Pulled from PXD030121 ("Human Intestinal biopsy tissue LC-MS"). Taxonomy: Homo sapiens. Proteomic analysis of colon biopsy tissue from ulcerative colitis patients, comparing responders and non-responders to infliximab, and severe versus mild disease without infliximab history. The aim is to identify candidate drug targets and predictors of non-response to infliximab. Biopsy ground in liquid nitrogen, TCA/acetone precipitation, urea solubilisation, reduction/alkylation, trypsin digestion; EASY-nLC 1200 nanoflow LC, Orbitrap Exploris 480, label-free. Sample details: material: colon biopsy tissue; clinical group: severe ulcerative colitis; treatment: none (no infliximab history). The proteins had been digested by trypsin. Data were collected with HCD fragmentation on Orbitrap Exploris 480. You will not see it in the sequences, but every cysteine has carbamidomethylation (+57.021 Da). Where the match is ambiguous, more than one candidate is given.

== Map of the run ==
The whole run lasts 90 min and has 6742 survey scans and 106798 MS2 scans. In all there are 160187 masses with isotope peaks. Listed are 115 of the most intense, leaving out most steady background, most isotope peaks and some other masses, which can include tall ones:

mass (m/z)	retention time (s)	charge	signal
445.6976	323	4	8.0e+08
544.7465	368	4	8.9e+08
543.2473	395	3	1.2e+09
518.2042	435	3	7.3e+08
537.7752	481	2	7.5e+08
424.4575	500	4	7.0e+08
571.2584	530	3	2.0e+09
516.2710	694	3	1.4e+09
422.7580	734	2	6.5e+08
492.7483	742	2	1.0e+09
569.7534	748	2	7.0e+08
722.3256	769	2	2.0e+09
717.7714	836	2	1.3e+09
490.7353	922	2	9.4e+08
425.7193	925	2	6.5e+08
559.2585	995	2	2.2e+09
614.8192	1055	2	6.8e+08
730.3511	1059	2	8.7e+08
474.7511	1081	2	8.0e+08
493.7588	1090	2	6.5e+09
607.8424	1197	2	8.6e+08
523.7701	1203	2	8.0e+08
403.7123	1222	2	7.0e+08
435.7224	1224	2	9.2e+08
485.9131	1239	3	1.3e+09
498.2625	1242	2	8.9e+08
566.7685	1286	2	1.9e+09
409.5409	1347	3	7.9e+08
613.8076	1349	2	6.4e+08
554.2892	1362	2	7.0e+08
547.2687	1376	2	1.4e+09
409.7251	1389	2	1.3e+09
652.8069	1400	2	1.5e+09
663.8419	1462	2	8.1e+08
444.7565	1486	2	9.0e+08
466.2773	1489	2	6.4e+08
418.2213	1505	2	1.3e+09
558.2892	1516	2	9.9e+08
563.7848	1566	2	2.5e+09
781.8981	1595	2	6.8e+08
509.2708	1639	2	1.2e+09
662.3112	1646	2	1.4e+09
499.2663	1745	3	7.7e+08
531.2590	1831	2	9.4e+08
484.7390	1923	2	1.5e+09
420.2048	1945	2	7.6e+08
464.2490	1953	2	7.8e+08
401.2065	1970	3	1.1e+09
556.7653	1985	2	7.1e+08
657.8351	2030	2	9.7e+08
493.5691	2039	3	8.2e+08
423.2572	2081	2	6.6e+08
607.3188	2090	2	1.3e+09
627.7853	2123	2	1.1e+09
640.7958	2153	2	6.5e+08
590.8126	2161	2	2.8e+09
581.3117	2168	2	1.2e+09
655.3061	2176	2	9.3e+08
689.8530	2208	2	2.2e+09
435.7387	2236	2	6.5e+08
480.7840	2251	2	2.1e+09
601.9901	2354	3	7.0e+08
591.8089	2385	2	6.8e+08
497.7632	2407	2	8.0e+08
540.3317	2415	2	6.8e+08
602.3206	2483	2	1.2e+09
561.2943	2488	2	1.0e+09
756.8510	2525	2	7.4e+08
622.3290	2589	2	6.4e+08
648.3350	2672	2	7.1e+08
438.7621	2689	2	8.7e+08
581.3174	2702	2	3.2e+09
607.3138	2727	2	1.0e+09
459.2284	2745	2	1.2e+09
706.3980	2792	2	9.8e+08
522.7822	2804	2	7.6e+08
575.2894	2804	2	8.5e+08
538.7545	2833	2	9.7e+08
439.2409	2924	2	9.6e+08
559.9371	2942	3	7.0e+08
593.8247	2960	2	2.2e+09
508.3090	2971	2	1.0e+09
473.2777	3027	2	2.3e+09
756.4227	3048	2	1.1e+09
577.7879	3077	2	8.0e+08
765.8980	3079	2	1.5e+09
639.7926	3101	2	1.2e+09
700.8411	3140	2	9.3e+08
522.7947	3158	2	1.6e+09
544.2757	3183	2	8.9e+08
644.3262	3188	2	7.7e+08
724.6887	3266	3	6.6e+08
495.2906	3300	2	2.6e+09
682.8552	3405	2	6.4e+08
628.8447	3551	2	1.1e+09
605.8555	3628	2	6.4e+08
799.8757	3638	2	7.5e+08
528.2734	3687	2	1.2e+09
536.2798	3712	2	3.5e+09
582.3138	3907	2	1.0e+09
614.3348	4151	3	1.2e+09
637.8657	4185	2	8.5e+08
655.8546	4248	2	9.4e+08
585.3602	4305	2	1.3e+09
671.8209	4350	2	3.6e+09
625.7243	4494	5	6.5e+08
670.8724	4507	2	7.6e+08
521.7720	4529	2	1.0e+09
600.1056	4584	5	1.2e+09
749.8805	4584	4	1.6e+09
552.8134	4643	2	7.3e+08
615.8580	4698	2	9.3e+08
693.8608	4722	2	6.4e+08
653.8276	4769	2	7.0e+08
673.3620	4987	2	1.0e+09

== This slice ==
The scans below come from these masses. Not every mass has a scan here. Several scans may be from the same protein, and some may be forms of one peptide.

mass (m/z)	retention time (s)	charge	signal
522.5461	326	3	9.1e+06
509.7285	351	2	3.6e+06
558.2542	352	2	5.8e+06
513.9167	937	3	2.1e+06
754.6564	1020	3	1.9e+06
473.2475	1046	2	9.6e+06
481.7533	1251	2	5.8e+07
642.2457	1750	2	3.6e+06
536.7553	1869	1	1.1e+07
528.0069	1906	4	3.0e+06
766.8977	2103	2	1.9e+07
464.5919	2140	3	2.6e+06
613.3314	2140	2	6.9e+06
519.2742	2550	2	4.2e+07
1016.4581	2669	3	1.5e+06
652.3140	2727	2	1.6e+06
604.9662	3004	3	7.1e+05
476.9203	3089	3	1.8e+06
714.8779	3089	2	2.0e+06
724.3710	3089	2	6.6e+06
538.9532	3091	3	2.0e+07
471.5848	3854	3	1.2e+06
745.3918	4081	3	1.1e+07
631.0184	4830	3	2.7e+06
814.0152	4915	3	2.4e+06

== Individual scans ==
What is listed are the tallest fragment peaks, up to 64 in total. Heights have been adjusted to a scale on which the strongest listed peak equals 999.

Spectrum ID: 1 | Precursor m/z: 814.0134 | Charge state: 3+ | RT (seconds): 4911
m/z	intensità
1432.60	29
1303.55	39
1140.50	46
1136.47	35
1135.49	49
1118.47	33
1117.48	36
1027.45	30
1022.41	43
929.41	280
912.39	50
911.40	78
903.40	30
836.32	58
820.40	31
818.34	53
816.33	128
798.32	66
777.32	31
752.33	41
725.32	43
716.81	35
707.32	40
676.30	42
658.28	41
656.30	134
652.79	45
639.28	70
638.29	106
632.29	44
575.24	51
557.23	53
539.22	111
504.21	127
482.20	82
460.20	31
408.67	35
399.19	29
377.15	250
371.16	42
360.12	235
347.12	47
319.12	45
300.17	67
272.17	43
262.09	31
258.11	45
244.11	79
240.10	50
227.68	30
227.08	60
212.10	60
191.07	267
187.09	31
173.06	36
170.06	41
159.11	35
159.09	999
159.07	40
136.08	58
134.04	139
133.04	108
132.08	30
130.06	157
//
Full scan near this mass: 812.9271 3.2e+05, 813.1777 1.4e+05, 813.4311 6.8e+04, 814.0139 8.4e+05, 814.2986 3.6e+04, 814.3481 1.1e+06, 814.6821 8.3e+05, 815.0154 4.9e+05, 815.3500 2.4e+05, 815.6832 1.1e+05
Proposed peptide: EQGGQGVCLPNYEATCWLWGD
Chance of being right: 0.99
Other contenders: none
Protein: IgGFc-binding protein (FCGBP, Q9Y6R7)
Peak annotations:
159.09 imm W
929.41 b(9)
191.07 y(2)
377.15 y(3)
134.04 y(1)
656.30 b(7)
816.33 b(8)
504.21 internal PNYE
539.22 b(6)-H2O
133.04 imm C(cam)
638.29 b(7)-H2O
482.20 b(5)-H2O
244.11 internal WG
911.40 b(9)-H2O
639.28 b(7)-NH3
300.17 internal WL
798.32 b(8)-H2O
212.10 internal PN
836.32 y(6)
136.08 imm Y
557.23 b(6)
818.34 y(6)-H2O
575.24 internal PNYEA
240.10 b(2)-H2O
912.39 b(9)-NH3
347.12 internal CW
1140.50 b(11)
258.11 b(2)
319.12 internal CW-CO
272.17 internal WL-CO
676.30 y(5)
371.16 internal QGGQ
658.28 y(5)-H2O
1303.55 b(12)
173.06 y(2)-H2O
460.20 internal CWL
262.09 internal TC
1432.60 b(13)

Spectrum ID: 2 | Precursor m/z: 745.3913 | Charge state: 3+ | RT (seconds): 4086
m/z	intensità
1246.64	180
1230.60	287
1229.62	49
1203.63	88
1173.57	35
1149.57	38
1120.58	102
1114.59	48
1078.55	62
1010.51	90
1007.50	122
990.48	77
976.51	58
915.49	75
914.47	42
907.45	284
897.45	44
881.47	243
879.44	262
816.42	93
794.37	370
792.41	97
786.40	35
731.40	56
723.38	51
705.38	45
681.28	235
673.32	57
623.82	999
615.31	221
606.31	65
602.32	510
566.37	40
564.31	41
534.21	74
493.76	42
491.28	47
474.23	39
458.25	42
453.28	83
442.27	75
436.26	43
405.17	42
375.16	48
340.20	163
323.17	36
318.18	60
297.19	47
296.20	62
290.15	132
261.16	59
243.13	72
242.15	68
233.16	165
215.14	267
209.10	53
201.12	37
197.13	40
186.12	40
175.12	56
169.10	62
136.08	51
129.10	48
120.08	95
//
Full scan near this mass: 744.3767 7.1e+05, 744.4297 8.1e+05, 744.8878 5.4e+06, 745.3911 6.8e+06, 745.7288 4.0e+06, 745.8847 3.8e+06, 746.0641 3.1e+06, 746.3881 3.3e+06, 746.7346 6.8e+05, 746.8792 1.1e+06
Proposed peptide: VTLQPYNVAQLQSSVDLSGSK
Chance of being right: 0.99
Other contenders: none
Protein: IgGFc-binding protein (FCGBP, Q9Y6R7)
Peak annotations:
879.44 y(9)
1007.50 y(10)
1120.58 y(11)
792.41 y(8)
816.42 b(7)
990.48 y(10)-NH3
442.27 b(4)
915.49 b(8)
606.31 y(6)
296.20 b(3)-H2O
136.08 imm Y
129.10 y(1)-H2O
1114.59 b(10)
491.28 y(5)
705.38 y(7)
201.12 b(2)

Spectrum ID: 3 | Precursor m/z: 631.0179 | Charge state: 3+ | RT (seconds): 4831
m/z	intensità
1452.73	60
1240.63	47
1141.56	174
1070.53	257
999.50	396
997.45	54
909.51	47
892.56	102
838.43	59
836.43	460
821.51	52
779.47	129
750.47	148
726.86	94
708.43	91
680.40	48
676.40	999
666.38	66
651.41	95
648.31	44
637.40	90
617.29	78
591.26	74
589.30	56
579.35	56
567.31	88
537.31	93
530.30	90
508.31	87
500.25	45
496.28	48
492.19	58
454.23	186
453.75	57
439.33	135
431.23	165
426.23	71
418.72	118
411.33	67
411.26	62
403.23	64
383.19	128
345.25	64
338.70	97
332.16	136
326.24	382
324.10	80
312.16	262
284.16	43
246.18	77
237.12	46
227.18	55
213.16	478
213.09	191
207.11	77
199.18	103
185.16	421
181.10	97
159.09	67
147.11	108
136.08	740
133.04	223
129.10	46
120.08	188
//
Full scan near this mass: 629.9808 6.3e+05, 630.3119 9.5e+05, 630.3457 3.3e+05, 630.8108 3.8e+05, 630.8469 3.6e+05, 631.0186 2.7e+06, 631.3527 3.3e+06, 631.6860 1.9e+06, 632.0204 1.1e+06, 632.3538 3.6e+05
Proposed peptide: LVLIPDVAAYCPAYVVK
Chance of being right: 0.99
Other contenders: none
Protein: IgGFc-binding protein (FCGBP, Q9Y6R7)
Peak annotations:
676.40 y(6)
136.08 imm Y
213.16 b(2)
836.43 y(7)
185.16 a(2)
999.50 y(8)
326.24 b(3)
312.16 internal PDV
1070.53 y(9)
133.04 imm C(cam)
213.09 internal PD
454.23 internal PDVAA
1141.56 y(10)
431.23 internal PAYV
750.47 b(7)
332.16 internal PAY
439.33 b(4)
383.19 internal PDVA
418.72 y(7)²⁺
147.11 y(1)
199.18 internal LI-CO
338.70 y(6)²⁺
651.41 b(6)
726.86 y(13)²⁺
530.30 internal PAYVV
508.31 y(4)
324.10 internal YC
617.29 internal PDVAAY
246.18 y(2)
411.33 a(4)
345.25 y(3)
1452.73 y(13)
492.19 internal AYCP
579.35 y(5)
227.18 internal LI
821.51 b(8)
1240.63 y(11)
129.10 y(1)-H2O
500.25 y(8)²⁺

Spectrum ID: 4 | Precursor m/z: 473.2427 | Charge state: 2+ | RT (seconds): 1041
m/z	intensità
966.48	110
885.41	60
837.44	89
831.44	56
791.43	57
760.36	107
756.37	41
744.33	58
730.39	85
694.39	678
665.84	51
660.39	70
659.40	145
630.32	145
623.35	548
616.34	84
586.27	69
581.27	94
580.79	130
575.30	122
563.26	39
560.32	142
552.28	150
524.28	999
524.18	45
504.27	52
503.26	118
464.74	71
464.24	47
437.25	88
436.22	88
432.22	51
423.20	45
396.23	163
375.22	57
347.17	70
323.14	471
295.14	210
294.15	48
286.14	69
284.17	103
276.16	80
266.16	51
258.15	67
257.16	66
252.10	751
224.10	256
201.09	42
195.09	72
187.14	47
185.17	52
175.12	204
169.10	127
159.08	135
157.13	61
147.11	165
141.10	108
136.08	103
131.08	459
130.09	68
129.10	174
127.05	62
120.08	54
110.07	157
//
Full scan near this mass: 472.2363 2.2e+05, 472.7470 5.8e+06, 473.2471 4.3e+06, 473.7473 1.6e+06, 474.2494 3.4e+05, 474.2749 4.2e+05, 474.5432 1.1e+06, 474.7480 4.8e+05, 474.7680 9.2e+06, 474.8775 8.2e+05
Proposed peptide: GN[Ammonia-loss]PAVSYVR
Chance of being right: 0.75
Other contenders: none
Protein: IgGFc-binding protein (FCGBP, Q9Y6R7), if the peptide is right
Peak annotations:
524.28 y(4)
252.10 b(3)
694.39 y(6)
623.35 y(5)
323.14 b(4)
224.10 a(3)
295.14 a(4)
175.12 y(1)
396.23 y(7)²⁺
169.10 internal PA
141.10 internal PA-CO
136.08 imm Y
437.25 y(3)
436.22 y(8)-NH3²⁺
258.15 internal AVS
257.16 y(2)-NH3
127.05 a(2)
464.24 parent-H2O²⁺

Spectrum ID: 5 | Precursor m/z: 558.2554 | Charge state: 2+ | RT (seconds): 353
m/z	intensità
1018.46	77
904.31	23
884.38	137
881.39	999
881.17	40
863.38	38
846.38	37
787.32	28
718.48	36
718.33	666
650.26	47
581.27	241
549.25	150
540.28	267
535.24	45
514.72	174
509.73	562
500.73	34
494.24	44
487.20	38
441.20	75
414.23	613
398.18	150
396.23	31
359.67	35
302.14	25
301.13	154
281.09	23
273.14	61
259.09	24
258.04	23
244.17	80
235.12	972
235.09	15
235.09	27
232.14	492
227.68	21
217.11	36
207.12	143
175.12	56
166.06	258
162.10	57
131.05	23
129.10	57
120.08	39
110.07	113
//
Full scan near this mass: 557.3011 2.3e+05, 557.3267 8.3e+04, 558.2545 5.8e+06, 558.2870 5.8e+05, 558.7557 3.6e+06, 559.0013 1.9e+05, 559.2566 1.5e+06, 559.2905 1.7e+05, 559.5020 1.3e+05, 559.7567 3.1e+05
Proposed peptide: PHYHSFDGR
Chance of being right: 0.99
Other contenders: none
Protein: IgGFc-binding protein (FCGBP, Q9Y6R7)
Peak annotations:
881.39 y(7)
235.12 b(2)
718.33 y(6)
509.73 y(8)²⁺
232.14 y(2)
581.27 y(5)
301.13 internal HY
549.25 parent-H2O²⁺
398.18 b(3)
207.12 a(2)
884.38 b(7)
110.07 imm H
1018.46 y(8)
441.20 y(7)²⁺
273.14 internal HY-CO
175.12 y(1)
535.24 b(4)
494.24 y(4)
120.08 imm F
487.20 internal HSFD
863.38 y(7)-H2O
217.11 b(2)-H2O
359.67 y(6)²⁺
500.73 y(8)-H2O²⁺

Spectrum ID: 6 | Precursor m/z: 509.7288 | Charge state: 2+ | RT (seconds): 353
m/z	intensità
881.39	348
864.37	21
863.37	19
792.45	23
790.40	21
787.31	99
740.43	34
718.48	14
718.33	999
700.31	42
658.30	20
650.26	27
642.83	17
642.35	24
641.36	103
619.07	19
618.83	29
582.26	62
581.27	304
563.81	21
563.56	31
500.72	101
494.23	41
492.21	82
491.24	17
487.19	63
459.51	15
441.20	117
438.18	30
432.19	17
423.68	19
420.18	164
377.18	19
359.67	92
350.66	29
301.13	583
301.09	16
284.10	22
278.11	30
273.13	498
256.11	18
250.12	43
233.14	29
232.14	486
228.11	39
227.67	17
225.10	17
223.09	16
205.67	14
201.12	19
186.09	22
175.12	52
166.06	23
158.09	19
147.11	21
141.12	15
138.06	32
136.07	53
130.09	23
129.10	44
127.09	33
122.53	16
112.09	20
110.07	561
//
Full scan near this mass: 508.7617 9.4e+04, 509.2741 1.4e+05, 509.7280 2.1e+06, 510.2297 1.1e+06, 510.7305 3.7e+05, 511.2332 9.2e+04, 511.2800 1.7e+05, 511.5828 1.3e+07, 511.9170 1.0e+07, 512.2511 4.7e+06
Compared with scan 5, this peptide measures about 97.05 Da lighter. The two peak together, so the shorter may have broken off the longer in the ion source. Shared peaks include scan 5's y(1), y(2), y(5), y(6), y(6)²⁺, y(7) and y(7)²⁺. Moved by the same mass: that scan's b(3) to 301.13 (b(2) here), b(4) to 438.18 (b(3) here), b(7) to 787.31 (b(6) here).
Proposed peptide: HYHSFDGR
Chance of being right: 0.99
Other contenders: none
Protein: IgGFc-binding protein (FCGBP, Q9Y6R7)
Peak annotations:
718.33 y(6)
301.13 b(2)
110.07 imm H
273.13 a(2)
232.14 y(2)
881.39 y(7)
581.27 y(5)
420.18 b(3)-H2O
441.20 y(7)²⁺
500.72 parent-H2O²⁺
787.31 b(6)
359.67 y(6)²⁺
136.07 imm Y
175.12 y(1)
438.18 b(3)
350.66 y(6)-H2O²⁺
864.37 y(7)-NH3
112.09 imm R-NH3
158.09 y(1)-NH3
863.37 y(7)-H2O
225.10 internal HS
432.19 y(7)-H2O²⁺

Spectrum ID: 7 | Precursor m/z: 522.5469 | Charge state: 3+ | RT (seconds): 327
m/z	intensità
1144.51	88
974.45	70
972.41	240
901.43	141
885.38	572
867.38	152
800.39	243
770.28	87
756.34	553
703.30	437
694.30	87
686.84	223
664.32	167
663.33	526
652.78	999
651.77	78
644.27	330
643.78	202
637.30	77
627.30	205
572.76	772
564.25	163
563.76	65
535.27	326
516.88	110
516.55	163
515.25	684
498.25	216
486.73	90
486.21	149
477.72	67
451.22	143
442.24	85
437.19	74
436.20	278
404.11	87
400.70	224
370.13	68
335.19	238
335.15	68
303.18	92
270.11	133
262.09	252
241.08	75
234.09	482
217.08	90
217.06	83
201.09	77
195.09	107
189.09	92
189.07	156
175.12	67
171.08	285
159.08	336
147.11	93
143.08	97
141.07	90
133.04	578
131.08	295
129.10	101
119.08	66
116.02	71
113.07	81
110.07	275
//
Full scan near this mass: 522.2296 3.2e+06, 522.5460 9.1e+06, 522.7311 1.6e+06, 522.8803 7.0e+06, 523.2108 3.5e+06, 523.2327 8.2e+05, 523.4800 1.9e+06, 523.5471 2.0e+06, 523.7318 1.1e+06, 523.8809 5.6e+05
Proposed peptide: CTCN[Deamidated]GATHQVTCR
Chance of being right: 0.99
Other contenders: none
Protein: IgGFc-binding protein (FCGBP, Q9Y6R7)
Peak annotations:
652.78 y(11)²⁺
572.76 y(10)²⁺
515.25 y(9)²⁺
133.04 a(1)
663.33 y(5)
234.09 a(2)
703.30 y(12)²⁺
644.27 y(11)-NH3²⁺
535.27 y(4)
436.20 y(3)
110.07 imm H
262.09 b(2)
800.39 y(6)
400.70 y(6)²⁺
643.78 y(11)-H2O²⁺
516.55 parent-H2O³⁺
564.25 y(10)-NH3²⁺
451.22 y(7)²⁺
901.43 y(7)
516.88 parent-NH3³⁺
486.73 y(8)²⁺
1144.51 y(10)
404.11 b(3)-H2O
694.30 y(12)-H2O²⁺
335.15 y(2)
175.12 y(1)
563.76 y(10)-H2O²⁺

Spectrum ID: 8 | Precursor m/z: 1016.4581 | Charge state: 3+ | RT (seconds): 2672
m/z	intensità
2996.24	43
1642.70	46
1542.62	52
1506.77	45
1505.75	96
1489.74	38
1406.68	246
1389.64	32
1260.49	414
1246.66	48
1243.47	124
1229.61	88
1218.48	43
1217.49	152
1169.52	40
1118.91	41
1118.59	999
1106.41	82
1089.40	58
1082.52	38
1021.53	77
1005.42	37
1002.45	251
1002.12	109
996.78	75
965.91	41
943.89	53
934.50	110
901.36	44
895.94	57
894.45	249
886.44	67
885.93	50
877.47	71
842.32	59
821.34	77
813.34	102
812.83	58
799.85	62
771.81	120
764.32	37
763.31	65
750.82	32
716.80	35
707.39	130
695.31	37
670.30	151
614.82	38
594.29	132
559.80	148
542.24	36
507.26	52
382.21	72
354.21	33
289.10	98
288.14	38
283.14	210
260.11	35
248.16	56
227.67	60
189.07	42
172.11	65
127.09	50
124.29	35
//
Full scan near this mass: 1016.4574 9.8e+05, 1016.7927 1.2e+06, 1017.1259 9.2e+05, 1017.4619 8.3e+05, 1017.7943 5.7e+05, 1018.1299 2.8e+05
Proposed peptide: GMVCQEHSCK[Carbamyl]PGQVCQPSGGILSCVTK
Chance of being right: 0.90
Other contenders: none
Protein: IgGFc-binding protein (FCGBP, Q9Y6R7)
Peak annotations:
1118.59 y(11)
1260.49 b(10)
894.45 y(17)²⁺
1406.68 y(13)
283.14 internal PGQ
670.30 internal PGQVCQ
559.80 y(11)²⁺
594.29 y(5)
707.39 y(6)
1243.47 b(10)-NH3
771.81 b(13)²⁺
934.50 y(9)
813.34 b(14)-NH3²⁺ 13C
289.10 internal CQ
1505.75 y(14)
1229.61 y(12)-NH3
1021.53 y(10)
821.34 b(14)²⁺
382.21 internal PGQV
877.47 y(8)
763.31 b(13)-NH3²⁺
842.32 b(7)
812.83 b(14)-NH3²⁺
1089.40 b(9)
248.16 y(2)
507.26 y(4)
1542.62 b(13)
885.93 y(17)-NH3²⁺
1246.66 y(12)
901.36 b(15)²⁺
189.07 b(2)
614.82 y(12)-H2O²⁺
288.14 b(3)
1005.42 b(17)-NH3²⁺
542.24 internal PGQVC
260.11 internal VC
1389.64 y(13)-NH3

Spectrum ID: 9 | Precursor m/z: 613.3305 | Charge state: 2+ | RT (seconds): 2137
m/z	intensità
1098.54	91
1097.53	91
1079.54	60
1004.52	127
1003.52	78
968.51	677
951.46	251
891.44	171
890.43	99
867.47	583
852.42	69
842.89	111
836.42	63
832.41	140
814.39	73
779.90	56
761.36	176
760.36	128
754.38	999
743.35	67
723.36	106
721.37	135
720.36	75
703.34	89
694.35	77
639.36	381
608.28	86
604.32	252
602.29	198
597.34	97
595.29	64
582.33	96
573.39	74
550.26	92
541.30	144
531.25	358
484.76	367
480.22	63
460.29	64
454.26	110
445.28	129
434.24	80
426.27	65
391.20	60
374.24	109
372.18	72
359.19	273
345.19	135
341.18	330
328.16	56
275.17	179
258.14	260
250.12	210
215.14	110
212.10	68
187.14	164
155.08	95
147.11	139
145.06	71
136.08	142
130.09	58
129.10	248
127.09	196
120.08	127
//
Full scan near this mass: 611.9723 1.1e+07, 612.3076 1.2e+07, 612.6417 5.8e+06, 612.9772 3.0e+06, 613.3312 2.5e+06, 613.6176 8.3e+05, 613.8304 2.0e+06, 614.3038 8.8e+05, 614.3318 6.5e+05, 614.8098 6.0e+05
Proposed peptide: SGLTIDGHAVGAK
Chance of being right: 0.99
Other contenders: none
Protein: IgGFc-binding protein (FCGBP, Q9Y6R7)
Peak annotations:
754.38 y(8)
968.51 y(10)
867.47 y(9)
639.36 y(7)
484.76 y(10)²⁺
341.18 b(4)-H2O
359.19 b(4)
258.14 b(3)
129.10 y(1)-H2O
275.17 y(3)
187.14 internal LT-CO
541.30 y(11)²⁺
147.11 y(1)
445.28 y(5)
215.14 internal LT
454.26 b(5)-H2O
374.24 y(4)
582.33 y(6)
434.24 y(9)²⁺
145.06 b(2)
852.42 b(9)
391.20 b(8)²⁺
1079.54 b(12)
130.09 y(1)-NH3

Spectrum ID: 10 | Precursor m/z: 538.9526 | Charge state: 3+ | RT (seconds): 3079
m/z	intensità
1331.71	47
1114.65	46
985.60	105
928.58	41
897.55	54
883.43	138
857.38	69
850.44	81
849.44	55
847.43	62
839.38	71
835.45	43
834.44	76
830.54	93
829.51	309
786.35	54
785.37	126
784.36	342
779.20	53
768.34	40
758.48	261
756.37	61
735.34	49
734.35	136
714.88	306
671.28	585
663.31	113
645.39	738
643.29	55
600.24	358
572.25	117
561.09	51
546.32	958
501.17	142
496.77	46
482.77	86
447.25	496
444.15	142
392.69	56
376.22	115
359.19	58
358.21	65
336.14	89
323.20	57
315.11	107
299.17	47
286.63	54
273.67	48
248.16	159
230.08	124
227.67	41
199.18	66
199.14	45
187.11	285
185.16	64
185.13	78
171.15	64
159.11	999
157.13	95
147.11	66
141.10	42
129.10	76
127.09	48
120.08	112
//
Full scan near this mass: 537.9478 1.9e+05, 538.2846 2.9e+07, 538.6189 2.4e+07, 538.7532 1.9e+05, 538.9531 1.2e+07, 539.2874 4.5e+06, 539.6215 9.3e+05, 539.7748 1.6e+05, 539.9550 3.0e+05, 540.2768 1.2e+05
Proposed peptide: SVPGCEGVALVVAQTK
Chance of being right: 0.99
Other contenders: none
Protein: IgGFc-binding protein (FCGBP, Q9Y6R7)
Peak annotations:
159.11 a(2)
546.32 y(5)
645.39 y(6)
447.25 y(4)
600.24 internal PGCEGV
829.51 y(8)
714.88 y(14)²⁺
187.11 b(2)
758.48 y(7)
248.16 y(2)
501.17 internal PGCEG
444.15 internal PGCE
376.22 y(3)
315.11 internal PGC
985.60 y(10)
157.13 internal AL-CO
185.13 internal AL
129.10 y(1)-H2O
839.38 b(9)-H2O
857.38 b(9)
147.11 y(1)
358.21 y(3)-H2O
171.15 internal VV-CO
359.19 y(3)-NH3
323.20 y(6)²⁺
786.35 b(8)
273.67 y(5)²⁺
299.17 internal VAQ
1331.71 y(13)
1114.65 y(11)
199.14 internal VV
928.58 y(9)
768.34 b(8)-H2O

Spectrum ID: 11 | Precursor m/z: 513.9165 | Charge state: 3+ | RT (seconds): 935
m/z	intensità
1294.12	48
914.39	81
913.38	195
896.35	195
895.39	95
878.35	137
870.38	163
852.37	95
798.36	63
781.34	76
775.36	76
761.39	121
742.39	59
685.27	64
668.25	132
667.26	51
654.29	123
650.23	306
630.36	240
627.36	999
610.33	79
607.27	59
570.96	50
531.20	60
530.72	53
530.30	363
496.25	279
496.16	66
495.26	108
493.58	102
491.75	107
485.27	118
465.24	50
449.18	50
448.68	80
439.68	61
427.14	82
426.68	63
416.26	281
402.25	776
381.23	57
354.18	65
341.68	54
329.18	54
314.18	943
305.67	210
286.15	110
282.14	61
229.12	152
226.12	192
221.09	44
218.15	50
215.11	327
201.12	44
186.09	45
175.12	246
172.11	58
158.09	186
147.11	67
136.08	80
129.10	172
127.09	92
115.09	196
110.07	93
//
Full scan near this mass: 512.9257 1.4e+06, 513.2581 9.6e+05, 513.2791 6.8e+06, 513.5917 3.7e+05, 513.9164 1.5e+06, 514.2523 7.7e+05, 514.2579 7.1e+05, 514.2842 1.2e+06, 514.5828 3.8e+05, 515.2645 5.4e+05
Proposed peptide: ECHSK[Carbamyl]LDPQGAVR
Chance of being right: 0.90
Other contenders: none
Protein: IgGFc-binding protein (FCGBP, Q9Y6R7)
Peak annotations:
627.36 y(6)
314.18 y(6)²⁺
402.25 y(4)
530.30 y(5)
175.12 y(1)
305.67 y(6)-NH3²⁺
896.35 b(7)-NH3
913.38 b(7)
226.12 internal PQ
158.09 y(1)-NH3
229.12 internal LD
668.25 b(5)-NH3
110.07 imm H
427.14 b(3)
448.68 b(7)-NH3²⁺
610.33 y(6)-NH3
781.34 b(6)-NH3
496.16 b(4)-H2O
354.18 internal PQGA
685.27 b(5)
798.36 b(6)
742.39 y(7)
667.26 b(5)-H2O
186.09 internal QG
201.12 internal LD-CO

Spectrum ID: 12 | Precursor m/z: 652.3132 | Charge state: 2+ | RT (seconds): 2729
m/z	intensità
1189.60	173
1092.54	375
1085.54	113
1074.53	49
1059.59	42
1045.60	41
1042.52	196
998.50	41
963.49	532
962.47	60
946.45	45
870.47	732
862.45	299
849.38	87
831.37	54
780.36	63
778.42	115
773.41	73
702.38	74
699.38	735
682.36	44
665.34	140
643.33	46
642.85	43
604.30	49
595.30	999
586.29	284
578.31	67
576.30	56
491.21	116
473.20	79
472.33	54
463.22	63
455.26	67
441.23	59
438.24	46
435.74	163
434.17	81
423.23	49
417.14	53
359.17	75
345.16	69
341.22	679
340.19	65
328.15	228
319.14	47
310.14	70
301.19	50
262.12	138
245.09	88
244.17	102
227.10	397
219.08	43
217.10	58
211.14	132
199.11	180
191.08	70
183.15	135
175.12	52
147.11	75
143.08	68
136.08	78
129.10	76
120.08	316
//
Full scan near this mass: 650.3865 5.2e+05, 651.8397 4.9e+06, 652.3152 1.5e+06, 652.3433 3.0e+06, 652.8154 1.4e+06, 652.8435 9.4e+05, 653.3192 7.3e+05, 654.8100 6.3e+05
Proposed peptide: FNGDPADDLALR
Chance of being right: 0.99
Other contenders: none
Protein: IgGFc-binding protein (FCGBP, Q9Y6R7)
Peak annotations:
870.47 y(8)
120.08 imm F
1042.52 y(10)
435.74 y(8)²⁺
262.12 b(2)
245.09 b(2)-NH3
434.17 b(4)
702.38 y(6)
773.41 y(7)
472.33 y(4)
417.14 b(4)-NH3
175.12 y(1)
319.14 b(3)

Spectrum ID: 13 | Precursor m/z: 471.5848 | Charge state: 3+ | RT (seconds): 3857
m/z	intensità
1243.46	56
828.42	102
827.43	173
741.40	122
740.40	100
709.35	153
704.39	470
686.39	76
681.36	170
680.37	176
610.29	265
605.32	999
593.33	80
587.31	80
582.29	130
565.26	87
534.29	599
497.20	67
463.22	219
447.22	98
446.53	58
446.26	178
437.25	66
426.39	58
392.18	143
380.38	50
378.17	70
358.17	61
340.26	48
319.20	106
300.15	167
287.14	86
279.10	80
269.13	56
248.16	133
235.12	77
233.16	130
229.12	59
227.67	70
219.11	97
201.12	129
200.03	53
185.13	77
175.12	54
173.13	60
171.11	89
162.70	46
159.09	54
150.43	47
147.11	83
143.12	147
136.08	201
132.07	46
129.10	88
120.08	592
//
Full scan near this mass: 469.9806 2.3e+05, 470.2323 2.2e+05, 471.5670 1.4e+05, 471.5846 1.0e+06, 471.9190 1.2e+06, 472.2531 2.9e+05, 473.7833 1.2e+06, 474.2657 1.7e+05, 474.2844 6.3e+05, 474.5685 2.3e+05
Proposed peptide: YDLAFVVASQATK
Chance of being right: 0.99
Other contenders: none
Protein: IgGFc-binding protein (FCGBP, Q9Y6R7)
Peak annotations:
605.32 y(6)
534.29 y(5)
120.08 imm F
704.39 y(7)
610.29 b(5)
463.22 b(4)
136.08 imm Y
681.36 a(6)
300.15 internal DLA
709.35 b(6)
143.12 internal VA-CO
392.18 b(3)
248.16 y(2)
582.29 a(5)
201.12 internal DL-CO
319.20 y(3)
219.11 internal AF
171.11 internal VA
129.10 y(1)-H2O
287.14 internal ASQ
147.11 y(1)
587.31 y(6)-H2O
279.10 b(2)
185.13 internal LA
686.39 y(7)-H2O
358.17 internal ASQA
229.12 internal DL
269.13 internal ASQ-H2O

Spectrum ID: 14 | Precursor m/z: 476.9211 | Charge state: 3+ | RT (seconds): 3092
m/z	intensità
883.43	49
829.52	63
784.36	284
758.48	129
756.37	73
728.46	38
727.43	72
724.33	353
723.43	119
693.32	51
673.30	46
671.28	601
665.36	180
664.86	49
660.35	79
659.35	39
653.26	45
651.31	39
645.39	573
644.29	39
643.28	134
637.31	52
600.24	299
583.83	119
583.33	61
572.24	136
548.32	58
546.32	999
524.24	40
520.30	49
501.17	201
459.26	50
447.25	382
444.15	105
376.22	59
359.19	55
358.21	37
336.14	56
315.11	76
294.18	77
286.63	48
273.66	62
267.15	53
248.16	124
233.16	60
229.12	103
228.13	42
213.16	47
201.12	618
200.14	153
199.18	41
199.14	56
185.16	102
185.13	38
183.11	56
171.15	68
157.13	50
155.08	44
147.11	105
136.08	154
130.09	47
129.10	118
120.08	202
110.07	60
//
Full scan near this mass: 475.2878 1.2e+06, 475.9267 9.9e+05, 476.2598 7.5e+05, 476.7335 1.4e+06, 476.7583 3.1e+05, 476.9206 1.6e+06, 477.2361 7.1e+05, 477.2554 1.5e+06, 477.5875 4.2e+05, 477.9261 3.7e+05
Compared with scan 10, this peptide measures about 186.09 Da lighter. The peaks in common include that scan's y(2), y(3), y(4), y(5), y(5)²⁺, y(6), y(7) and y(8). Shifted by that mass: scan 10's b(9) to 671.28 (b(7) here).
Proposed peptide: PGCEGVALVVAQTK
Chance of being right: 0.99
Other contenders: none
Protein: IgGFc-binding protein (FCGBP, Q9Y6R7)
Peak annotations:
546.32 y(5)
671.28 b(7)
645.39 y(6)
447.25 y(4)
600.24 b(6)
784.36 b(8)
501.17 b(5)
643.28 a(7)
758.48 y(7)
248.16 y(2)
129.10 y(1)-H2O
444.15 b(4)
147.11 y(1)
185.16 internal LV-CO
315.11 b(3)
756.37 a(8)
171.15 internal VV-CO
829.52 y(8)
273.66 y(5)²⁺
376.22 y(3)
199.14 internal VV
359.19 y(3)-NH3
157.13 internal AL-CO
883.43 b(9)
130.09 y(1)-NH3
213.16 internal LV
155.08 b(2)
228.13 internal GVA
185.13 internal AL
358.21 y(3)-H2O

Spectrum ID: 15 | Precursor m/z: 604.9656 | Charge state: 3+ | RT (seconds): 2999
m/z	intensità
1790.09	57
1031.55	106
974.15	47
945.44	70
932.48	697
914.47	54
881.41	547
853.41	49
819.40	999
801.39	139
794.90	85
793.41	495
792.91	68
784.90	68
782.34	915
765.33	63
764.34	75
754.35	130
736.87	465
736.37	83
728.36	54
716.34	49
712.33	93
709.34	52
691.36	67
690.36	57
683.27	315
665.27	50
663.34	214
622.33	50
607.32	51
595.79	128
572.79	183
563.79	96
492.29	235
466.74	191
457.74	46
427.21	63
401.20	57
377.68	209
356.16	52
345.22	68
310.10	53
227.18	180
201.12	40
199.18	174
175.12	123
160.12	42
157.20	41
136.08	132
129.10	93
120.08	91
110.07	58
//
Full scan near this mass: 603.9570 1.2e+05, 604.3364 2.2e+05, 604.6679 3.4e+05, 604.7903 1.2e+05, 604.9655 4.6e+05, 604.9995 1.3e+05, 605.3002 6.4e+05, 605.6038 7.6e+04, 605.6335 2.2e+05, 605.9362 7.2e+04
Proposed peptide: ASQHGSDVVIET[Dehydrated]DFGLR
Chance of being right: 0.80
Other contenders: ASQHGSDVVIE[Dehydrated]TDFGLR (prob. 0.05)
Localization is not certain.
Protein: IgGFc-binding protein (FCGBP, Q9Y6R7)
Peak annotations, assuming the first:
819.40 y(7)
782.34 b(8)
932.48 y(8)
881.41 b(9)
683.27 b(7)
492.29 y(4)
466.74 y(8)²⁺
801.39 y(7)-H2O
754.35 b(15)-H2O²⁺
175.12 y(1)
1031.55 y(9)
120.08 imm F
764.34 b(8)-H2O
345.22 y(3)
110.07 imm H
690.36 y(6)
401.20 y(7)-H2O²⁺
914.47 y(8)-H2O
607.32 y(5)
665.27 b(7)-H2O
853.41 a(9)
457.74 y(8)-H2O²⁺

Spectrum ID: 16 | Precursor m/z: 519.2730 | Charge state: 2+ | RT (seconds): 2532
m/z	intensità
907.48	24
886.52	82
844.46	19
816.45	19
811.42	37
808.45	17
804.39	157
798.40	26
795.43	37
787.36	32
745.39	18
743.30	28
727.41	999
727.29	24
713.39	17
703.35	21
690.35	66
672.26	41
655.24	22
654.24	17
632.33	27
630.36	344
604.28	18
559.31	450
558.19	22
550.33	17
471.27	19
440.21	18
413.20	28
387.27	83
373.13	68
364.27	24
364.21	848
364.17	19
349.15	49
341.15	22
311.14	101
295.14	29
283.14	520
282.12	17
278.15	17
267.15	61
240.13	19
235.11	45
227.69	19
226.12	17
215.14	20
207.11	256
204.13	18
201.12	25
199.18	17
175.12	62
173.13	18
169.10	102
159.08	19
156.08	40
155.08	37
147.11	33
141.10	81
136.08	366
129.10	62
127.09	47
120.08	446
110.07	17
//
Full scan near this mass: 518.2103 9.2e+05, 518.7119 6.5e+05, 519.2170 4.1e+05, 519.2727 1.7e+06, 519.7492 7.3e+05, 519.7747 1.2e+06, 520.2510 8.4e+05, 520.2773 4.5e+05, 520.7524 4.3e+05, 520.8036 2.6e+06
Proposed peptide: FYPAGDVLR
Chance of being right: 0.98
Other contenders: none
Protein: IgGFc-binding protein (FCGBP, Q9Y6R7)
Peak annotations:
727.41 y(7)
364.21 y(7)²⁺
283.14 a(2)
559.31 y(5)
120.08 imm F
136.08 imm Y
630.36 y(6)
169.10 internal PA
311.14 b(2)
387.27 y(3)
141.10 internal PA-CO
175.12 y(1)
341.15 internal PAGD
440.21 internal PAGDV
226.12 internal PAG

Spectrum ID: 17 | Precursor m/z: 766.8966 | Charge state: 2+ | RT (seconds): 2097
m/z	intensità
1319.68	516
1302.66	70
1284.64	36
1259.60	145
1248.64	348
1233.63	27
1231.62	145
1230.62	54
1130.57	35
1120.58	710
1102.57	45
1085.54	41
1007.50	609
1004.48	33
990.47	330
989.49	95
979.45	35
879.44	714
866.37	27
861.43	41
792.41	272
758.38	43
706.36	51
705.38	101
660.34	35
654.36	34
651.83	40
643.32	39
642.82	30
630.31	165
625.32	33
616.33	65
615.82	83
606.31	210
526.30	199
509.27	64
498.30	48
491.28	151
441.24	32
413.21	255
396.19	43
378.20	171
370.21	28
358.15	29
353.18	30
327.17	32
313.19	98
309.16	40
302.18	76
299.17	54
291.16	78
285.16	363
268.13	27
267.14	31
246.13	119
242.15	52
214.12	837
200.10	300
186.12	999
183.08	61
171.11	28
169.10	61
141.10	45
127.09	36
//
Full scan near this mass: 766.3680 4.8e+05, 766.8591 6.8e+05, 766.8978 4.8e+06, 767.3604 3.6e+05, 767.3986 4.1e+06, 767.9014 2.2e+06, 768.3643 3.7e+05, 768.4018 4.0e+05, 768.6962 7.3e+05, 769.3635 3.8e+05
Compared with scan 2, the neutral mass is about 701.37 Da lighter. Shared peaks include that scan's y(5), y(6), y(7), y(8), y(9), y(10) and y(11). Shifted by that mass: scan 2's b(8) to 214.12 (b(2) here), b(10) to 413.21 (b(4) here).
Proposed peptide: NVAQLQSSVDLSGSK
Chance of being right: 0.99
Other contenders: none
Protein: IgGFc-binding protein (FCGBP, Q9Y6R7)
Peak annotations:
186.12 a(2)
214.12 b(2)
879.44 y(9)
1120.58 y(11)
1007.50 y(10)
1319.68 y(13)
285.16 b(3)
1248.64 y(12)
990.47 y(10)-NH3
200.10 internal AQ
792.41 y(8)
413.21 b(4)
606.31 y(6)
526.30 b(5)
378.20 y(4)
491.28 y(5)
1231.62 y(12)-NH3
705.38 y(7)
313.19 internal AQL
989.49 y(10)-H2O
615.82 y(12)-H2O²⁺
291.16 y(3)
1302.66 y(13)-NH3
509.27 b(5)-NH3
299.17 internal VAQ
1230.62 y(12)-H2O
242.15 internal QL
498.30 a(5)
1102.57 y(11)-H2O
396.19 b(4)-NH3
861.43 y(9)-H2O
651.83 y(13)-NH3²⁺
660.34 y(13)²⁺
654.36 b(6)
441.24 internal AQLQ
267.14 b(3)-H2O
171.11 internal VA
370.21 internal QLQ
268.13 b(3)-NH3

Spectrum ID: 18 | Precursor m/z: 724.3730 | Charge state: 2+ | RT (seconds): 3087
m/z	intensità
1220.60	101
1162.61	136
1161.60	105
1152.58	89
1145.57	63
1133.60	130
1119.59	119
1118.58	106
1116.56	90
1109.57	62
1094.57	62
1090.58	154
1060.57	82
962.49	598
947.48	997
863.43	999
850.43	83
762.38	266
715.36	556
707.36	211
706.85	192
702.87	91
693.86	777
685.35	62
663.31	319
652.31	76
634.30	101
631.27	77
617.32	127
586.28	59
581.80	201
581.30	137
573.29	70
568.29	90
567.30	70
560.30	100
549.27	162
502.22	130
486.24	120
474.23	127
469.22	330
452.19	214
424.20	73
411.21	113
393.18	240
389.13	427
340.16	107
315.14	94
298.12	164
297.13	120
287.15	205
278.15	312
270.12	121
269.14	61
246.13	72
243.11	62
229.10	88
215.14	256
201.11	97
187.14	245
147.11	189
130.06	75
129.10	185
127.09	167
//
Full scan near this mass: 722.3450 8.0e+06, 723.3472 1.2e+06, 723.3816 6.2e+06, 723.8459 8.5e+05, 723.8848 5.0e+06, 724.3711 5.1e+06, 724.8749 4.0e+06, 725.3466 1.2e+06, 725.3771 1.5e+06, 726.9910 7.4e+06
Proposed peptide: QWK[Carbamyl]VTVNGVDMK
Chance of being right: 0.90
Other contenders: none
Protein: IgGFc-binding protein (FCGBP, Q9Y6R7)
Peak annotations:
863.43 y(8)
962.49 y(9)
715.36 parent-H2O²⁺
469.22 b(3)-NH3
663.31 y(6)
278.15 y(2)
762.38 y(7)
393.18 y(3)
287.15 a(2)
147.11 y(1)
129.10 y(1)-H2O
298.12 b(2)-NH3
549.27 y(5)
1133.60 y(10)
297.13 b(2)-H2O
486.24 b(3)
315.14 b(2)
1116.56 y(10)-NH3
1152.58 b(10)-H2O
567.30 y(10)²⁺

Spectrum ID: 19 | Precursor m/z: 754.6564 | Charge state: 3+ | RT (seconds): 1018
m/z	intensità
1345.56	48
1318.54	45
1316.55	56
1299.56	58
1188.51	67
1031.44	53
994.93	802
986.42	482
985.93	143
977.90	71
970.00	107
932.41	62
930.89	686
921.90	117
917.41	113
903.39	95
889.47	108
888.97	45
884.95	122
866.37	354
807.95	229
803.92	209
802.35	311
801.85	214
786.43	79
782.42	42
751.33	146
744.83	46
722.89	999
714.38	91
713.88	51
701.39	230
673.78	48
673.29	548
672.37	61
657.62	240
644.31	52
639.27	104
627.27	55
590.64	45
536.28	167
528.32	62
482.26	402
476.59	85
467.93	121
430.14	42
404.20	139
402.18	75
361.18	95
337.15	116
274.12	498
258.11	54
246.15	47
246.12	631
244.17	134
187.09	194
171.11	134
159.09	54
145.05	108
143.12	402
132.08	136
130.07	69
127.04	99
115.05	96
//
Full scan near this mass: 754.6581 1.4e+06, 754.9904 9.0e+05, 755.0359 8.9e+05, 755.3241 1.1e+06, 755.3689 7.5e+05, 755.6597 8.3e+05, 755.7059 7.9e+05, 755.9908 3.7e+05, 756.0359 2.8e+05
Proposed peptide: SWQEETRPGCGATEPGDCPK
Chance of being right: 0.99
Other contenders: none
Protein: IgGFc-binding protein (FCGBP, Q9Y6R7)
Peak annotations:
994.93 y(18)²⁺
930.89 y(17)²⁺
246.12 a(2)
673.29 y(6)
274.12 b(2)
986.42 y(18)-NH3²⁺
866.37 y(16)²⁺
802.35 y(7)
801.85 y(15)²⁺
751.33 y(14)²⁺
985.93 y(18)-H2O²⁺
404.20 y(3)
244.17 y(2)
921.90 y(17)-H2O²⁺
337.15 y(6)²⁺
917.41 b(7)
903.39 y(8)
402.18 b(3)
258.11 internal QE
159.09 imm W
1031.44 y(10)
1345.56 y(13)
430.14 internal PGDC

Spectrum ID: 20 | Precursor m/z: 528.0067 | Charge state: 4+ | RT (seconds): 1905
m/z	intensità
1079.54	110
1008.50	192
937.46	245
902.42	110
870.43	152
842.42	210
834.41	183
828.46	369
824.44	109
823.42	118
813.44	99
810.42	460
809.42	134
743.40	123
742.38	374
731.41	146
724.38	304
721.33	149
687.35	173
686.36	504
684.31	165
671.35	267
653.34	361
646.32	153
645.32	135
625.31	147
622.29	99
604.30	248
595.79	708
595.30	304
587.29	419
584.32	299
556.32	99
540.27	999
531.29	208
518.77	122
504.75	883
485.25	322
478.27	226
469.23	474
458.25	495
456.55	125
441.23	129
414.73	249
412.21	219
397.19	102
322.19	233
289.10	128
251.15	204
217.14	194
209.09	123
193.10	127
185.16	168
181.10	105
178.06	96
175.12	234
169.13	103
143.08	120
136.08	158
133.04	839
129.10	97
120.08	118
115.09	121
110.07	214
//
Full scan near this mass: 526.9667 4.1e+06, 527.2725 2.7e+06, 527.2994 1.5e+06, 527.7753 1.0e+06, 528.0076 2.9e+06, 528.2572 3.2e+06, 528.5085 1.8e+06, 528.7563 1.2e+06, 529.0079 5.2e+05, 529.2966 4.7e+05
Proposed peptide: IHAYVSACQAAGGHVEPWR
Chance of being right: 0.99
Other contenders: none
Protein: IgGFc-binding protein (FCGBP, Q9Y6R7)
Peak annotations:
540.27 y(10)²⁺
504.75 y(9)²⁺
133.04 imm C(cam)
595.79 y(11)-NH3²⁺
686.36 y(5)
458.25 y(3)
469.23 y(8)²⁺
587.29 y(4)
742.38 b(7)
653.34 b(6)-H2O
485.25 b(4)
724.38 b(7)-H2O
595.30 y(11)-H2O²⁺
584.32 b(5)
671.35 b(6)
604.30 y(11)²⁺
937.46 y(8)
175.12 y(1)
322.19 b(3)
412.21 y(6)²⁺
110.07 imm H
251.15 b(2)
1008.50 y(9)
684.31 y(12)²⁺
136.08 imm Y
441.23 y(3)-NH3
289.10 internal CQ
456.55 y(12)³⁺
115.09 internal AA-CO
143.08 internal AA
823.42 y(6)
1079.54 y(10)
902.42 b(8)
556.32 a(5)

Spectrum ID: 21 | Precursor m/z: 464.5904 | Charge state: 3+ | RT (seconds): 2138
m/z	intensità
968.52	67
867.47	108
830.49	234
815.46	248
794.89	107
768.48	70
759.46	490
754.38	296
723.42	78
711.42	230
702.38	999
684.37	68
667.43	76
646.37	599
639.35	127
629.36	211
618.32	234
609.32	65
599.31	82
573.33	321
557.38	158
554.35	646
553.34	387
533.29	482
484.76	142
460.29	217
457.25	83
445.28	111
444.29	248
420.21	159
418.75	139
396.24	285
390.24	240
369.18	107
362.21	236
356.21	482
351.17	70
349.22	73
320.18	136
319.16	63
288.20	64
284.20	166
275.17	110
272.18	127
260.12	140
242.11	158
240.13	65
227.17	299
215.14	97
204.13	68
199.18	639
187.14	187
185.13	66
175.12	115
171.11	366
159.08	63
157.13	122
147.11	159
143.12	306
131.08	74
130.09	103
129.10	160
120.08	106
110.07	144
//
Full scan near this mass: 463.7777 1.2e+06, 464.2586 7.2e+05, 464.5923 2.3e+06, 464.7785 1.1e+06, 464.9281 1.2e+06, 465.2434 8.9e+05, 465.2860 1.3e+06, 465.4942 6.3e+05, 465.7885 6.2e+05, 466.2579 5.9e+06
Proposed peptide: AIS[Dehydrated]GLTIDGHAVGAK
Chance of being right: 0.35
Other contenders: none
Protein: IgGFc-binding protein (FCGBP, Q9Y6R7), if the peptide is right
Peak annotations:
754.38 y(8)
129.10 y(1)-H2O
147.11 y(1)
110.07 imm H
484.76 y(10)²⁺
320.18 y(7)²⁺
639.35 y(7)
157.13 a(2)
445.28 y(5)
275.17 y(3)
867.47 y(9)
369.18 y(8)-NH3²⁺
130.09 y(1)-NH3
968.52 y(10)
185.13 b(2)

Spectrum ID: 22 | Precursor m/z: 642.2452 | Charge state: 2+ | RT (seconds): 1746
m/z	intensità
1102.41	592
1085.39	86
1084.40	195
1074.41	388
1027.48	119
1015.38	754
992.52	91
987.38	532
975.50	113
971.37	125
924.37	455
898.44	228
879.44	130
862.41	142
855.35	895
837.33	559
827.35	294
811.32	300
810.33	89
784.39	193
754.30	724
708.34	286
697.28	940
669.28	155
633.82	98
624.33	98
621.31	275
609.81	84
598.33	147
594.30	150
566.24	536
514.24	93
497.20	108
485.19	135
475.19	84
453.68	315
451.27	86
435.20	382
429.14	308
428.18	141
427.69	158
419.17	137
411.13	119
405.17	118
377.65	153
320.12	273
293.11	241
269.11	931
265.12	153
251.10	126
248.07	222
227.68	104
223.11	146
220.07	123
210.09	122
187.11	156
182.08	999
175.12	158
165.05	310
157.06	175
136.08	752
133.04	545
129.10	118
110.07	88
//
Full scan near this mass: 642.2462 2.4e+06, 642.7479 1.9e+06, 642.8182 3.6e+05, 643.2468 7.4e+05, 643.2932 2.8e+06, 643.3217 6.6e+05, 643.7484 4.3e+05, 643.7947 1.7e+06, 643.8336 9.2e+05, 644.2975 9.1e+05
Proposed peptide: RYDMMGTCSY
Chance of being right: 0.99
Other contenders: none
Protein: IgGFc-binding protein (FCGBP, Q9Y6R7)
Peak annotations:
182.08 y(1)
697.28 b(5)
269.11 y(2)
855.35 b(7)
1015.38 b(8)
136.08 imm Y
754.30 b(6)
1102.41 b(9)
837.33 b(7)-H2O
133.04 imm C(cam)
566.24 b(4)
987.38 a(8)
1074.41 a(9)
435.20 b(3)
429.14 y(3)
827.35 a(7)
248.07 internal CS
1084.40 b(9)-H2O
669.28 a(5)
377.65 b(6)²⁺
428.18 b(7)²⁺
419.17 b(7)-H2O²⁺
251.10 y(2)-H2O
220.07 internal CS-CO
411.13 y(3)-H2O
1085.39 b(9)-NH3

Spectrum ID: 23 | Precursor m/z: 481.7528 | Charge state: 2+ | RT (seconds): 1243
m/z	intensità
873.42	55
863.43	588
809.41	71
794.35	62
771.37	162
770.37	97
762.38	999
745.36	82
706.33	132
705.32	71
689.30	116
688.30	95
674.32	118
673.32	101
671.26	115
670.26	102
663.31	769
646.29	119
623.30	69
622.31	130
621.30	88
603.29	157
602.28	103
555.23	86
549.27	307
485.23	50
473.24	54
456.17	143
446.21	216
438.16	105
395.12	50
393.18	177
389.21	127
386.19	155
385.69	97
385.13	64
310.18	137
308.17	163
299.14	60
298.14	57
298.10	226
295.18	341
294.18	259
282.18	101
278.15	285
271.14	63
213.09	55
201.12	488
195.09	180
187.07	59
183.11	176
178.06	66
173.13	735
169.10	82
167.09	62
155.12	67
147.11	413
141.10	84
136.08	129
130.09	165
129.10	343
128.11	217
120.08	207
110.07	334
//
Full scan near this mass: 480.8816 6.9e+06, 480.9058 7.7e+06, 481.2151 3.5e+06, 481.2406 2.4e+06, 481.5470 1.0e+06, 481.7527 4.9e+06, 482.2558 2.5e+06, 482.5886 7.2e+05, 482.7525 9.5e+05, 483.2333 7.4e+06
Compared with scan 18, this peptide measures about 485.24 Da lighter. Recurring here: that scan's y(1), y(2), y(3), y(5), y(6), y(7) and y(8).
Proposed peptide: VTVNGVDMK
Chance of being right: 0.99
Other contenders: none
Protein: IgGFc-binding protein (FCGBP, Q9Y6R7)
Peak annotations:
762.38 y(7)
663.31 y(6)
173.13 a(2)
863.43 y(8)
201.12 b(2)
147.11 y(1)
129.10 y(1)-H2O
549.27 y(5)
278.15 y(2)
393.18 y(3)
183.11 b(2)-H2O
130.09 y(1)-NH3
646.29 y(6)-NH3
282.18 b(3)-H2O
745.36 y(7)-NH3
271.14 internal VNG
473.24 parent-NH3²⁺
Likely co-fragmented peptide: CHSAVDPAEYYK/3 at m/z 480.55, with b(2) 298.10, y(2) 310.18, b(3) 385.13, b(4) 456.17, b(5) 555.23, y(4) 602.28, b(6) 670.26, y(5) 673.32, y(6) 770.37

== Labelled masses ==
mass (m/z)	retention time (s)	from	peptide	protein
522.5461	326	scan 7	CTCN[Deamidated]GATHQVTCR	FCGBP
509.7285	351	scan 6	HYHSFDGR	FCGBP
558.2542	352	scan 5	PHYHSFDGR	FCGBP
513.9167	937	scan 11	ECHSK[Carbamyl]LDPQGAVR	FCGBP
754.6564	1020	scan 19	SWQEETRPGCGATEPGDCPK	FCGBP
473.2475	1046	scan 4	GN[Ammonia-loss]PAVSYVR (uncertain)	FCGBP, if the peptide is right
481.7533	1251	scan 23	VTVNGVDMK	FCGBP
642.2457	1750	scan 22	RYDMMGTCSY	FCGBP
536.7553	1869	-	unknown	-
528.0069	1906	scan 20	IHAYVSACQAAGGHVEPWR	FCGBP
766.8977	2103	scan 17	NVAQLQSSVDLSGSK	FCGBP
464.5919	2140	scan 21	AIS[Dehydrated]GLTIDGHAVGAK (only a guess)	FCGBP, if the peptide is right
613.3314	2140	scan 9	SGLTIDGHAVGAK	FCGBP
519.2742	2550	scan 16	FYPAGDVLR	FCGBP
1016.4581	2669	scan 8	GMVCQEHSCK[Carbamyl]PGQVCQPSGGILSCVTK	FCGBP
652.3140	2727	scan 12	FNGDPADDLALR	FCGBP
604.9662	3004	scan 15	ASQHGSDVVIET[Dehydrated]DFGLR (site uncertain)	FCGBP
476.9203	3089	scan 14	PGCEGVALVVAQTK	FCGBP
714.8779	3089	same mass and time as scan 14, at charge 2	PGCEGVALVVAQTK	FCGBP
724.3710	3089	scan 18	QWK[Carbamyl]VTVNGVDMK	FCGBP
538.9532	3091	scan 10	SVPGCEGVALVVAQTK	FCGBP
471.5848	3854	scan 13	YDLAFVVASQATK	FCGBP
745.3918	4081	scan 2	VTLQPYNVAQLQSSVDLSGSK	FCGBP
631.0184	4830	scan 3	LVLIPDVAAYCPAYVVK	FCGBP
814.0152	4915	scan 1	EQGGQGVCLPNYEATCWLWGD	FCGBP

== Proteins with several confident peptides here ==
- Scans 1, 2, 3, 5, 6, 7, 8, 9, 10, 11, 12, 13, 14, 15, 16, 17, 18, 19, 20, 22 and 23: 21 peptides of IgGFc-binding protein (FCGBP, Q9Y6R7). These scans cover residues 184-213, 263-275, 333-365, 368-380, 487-496, 824-836, 1006-1017, 1031-1050, 1077-1089, 1326-1337, 1349-1365, 1505-1523, 1616-1642 and 1658-1687 of its 5405 residues. Scans 4 and 21 may belong here too.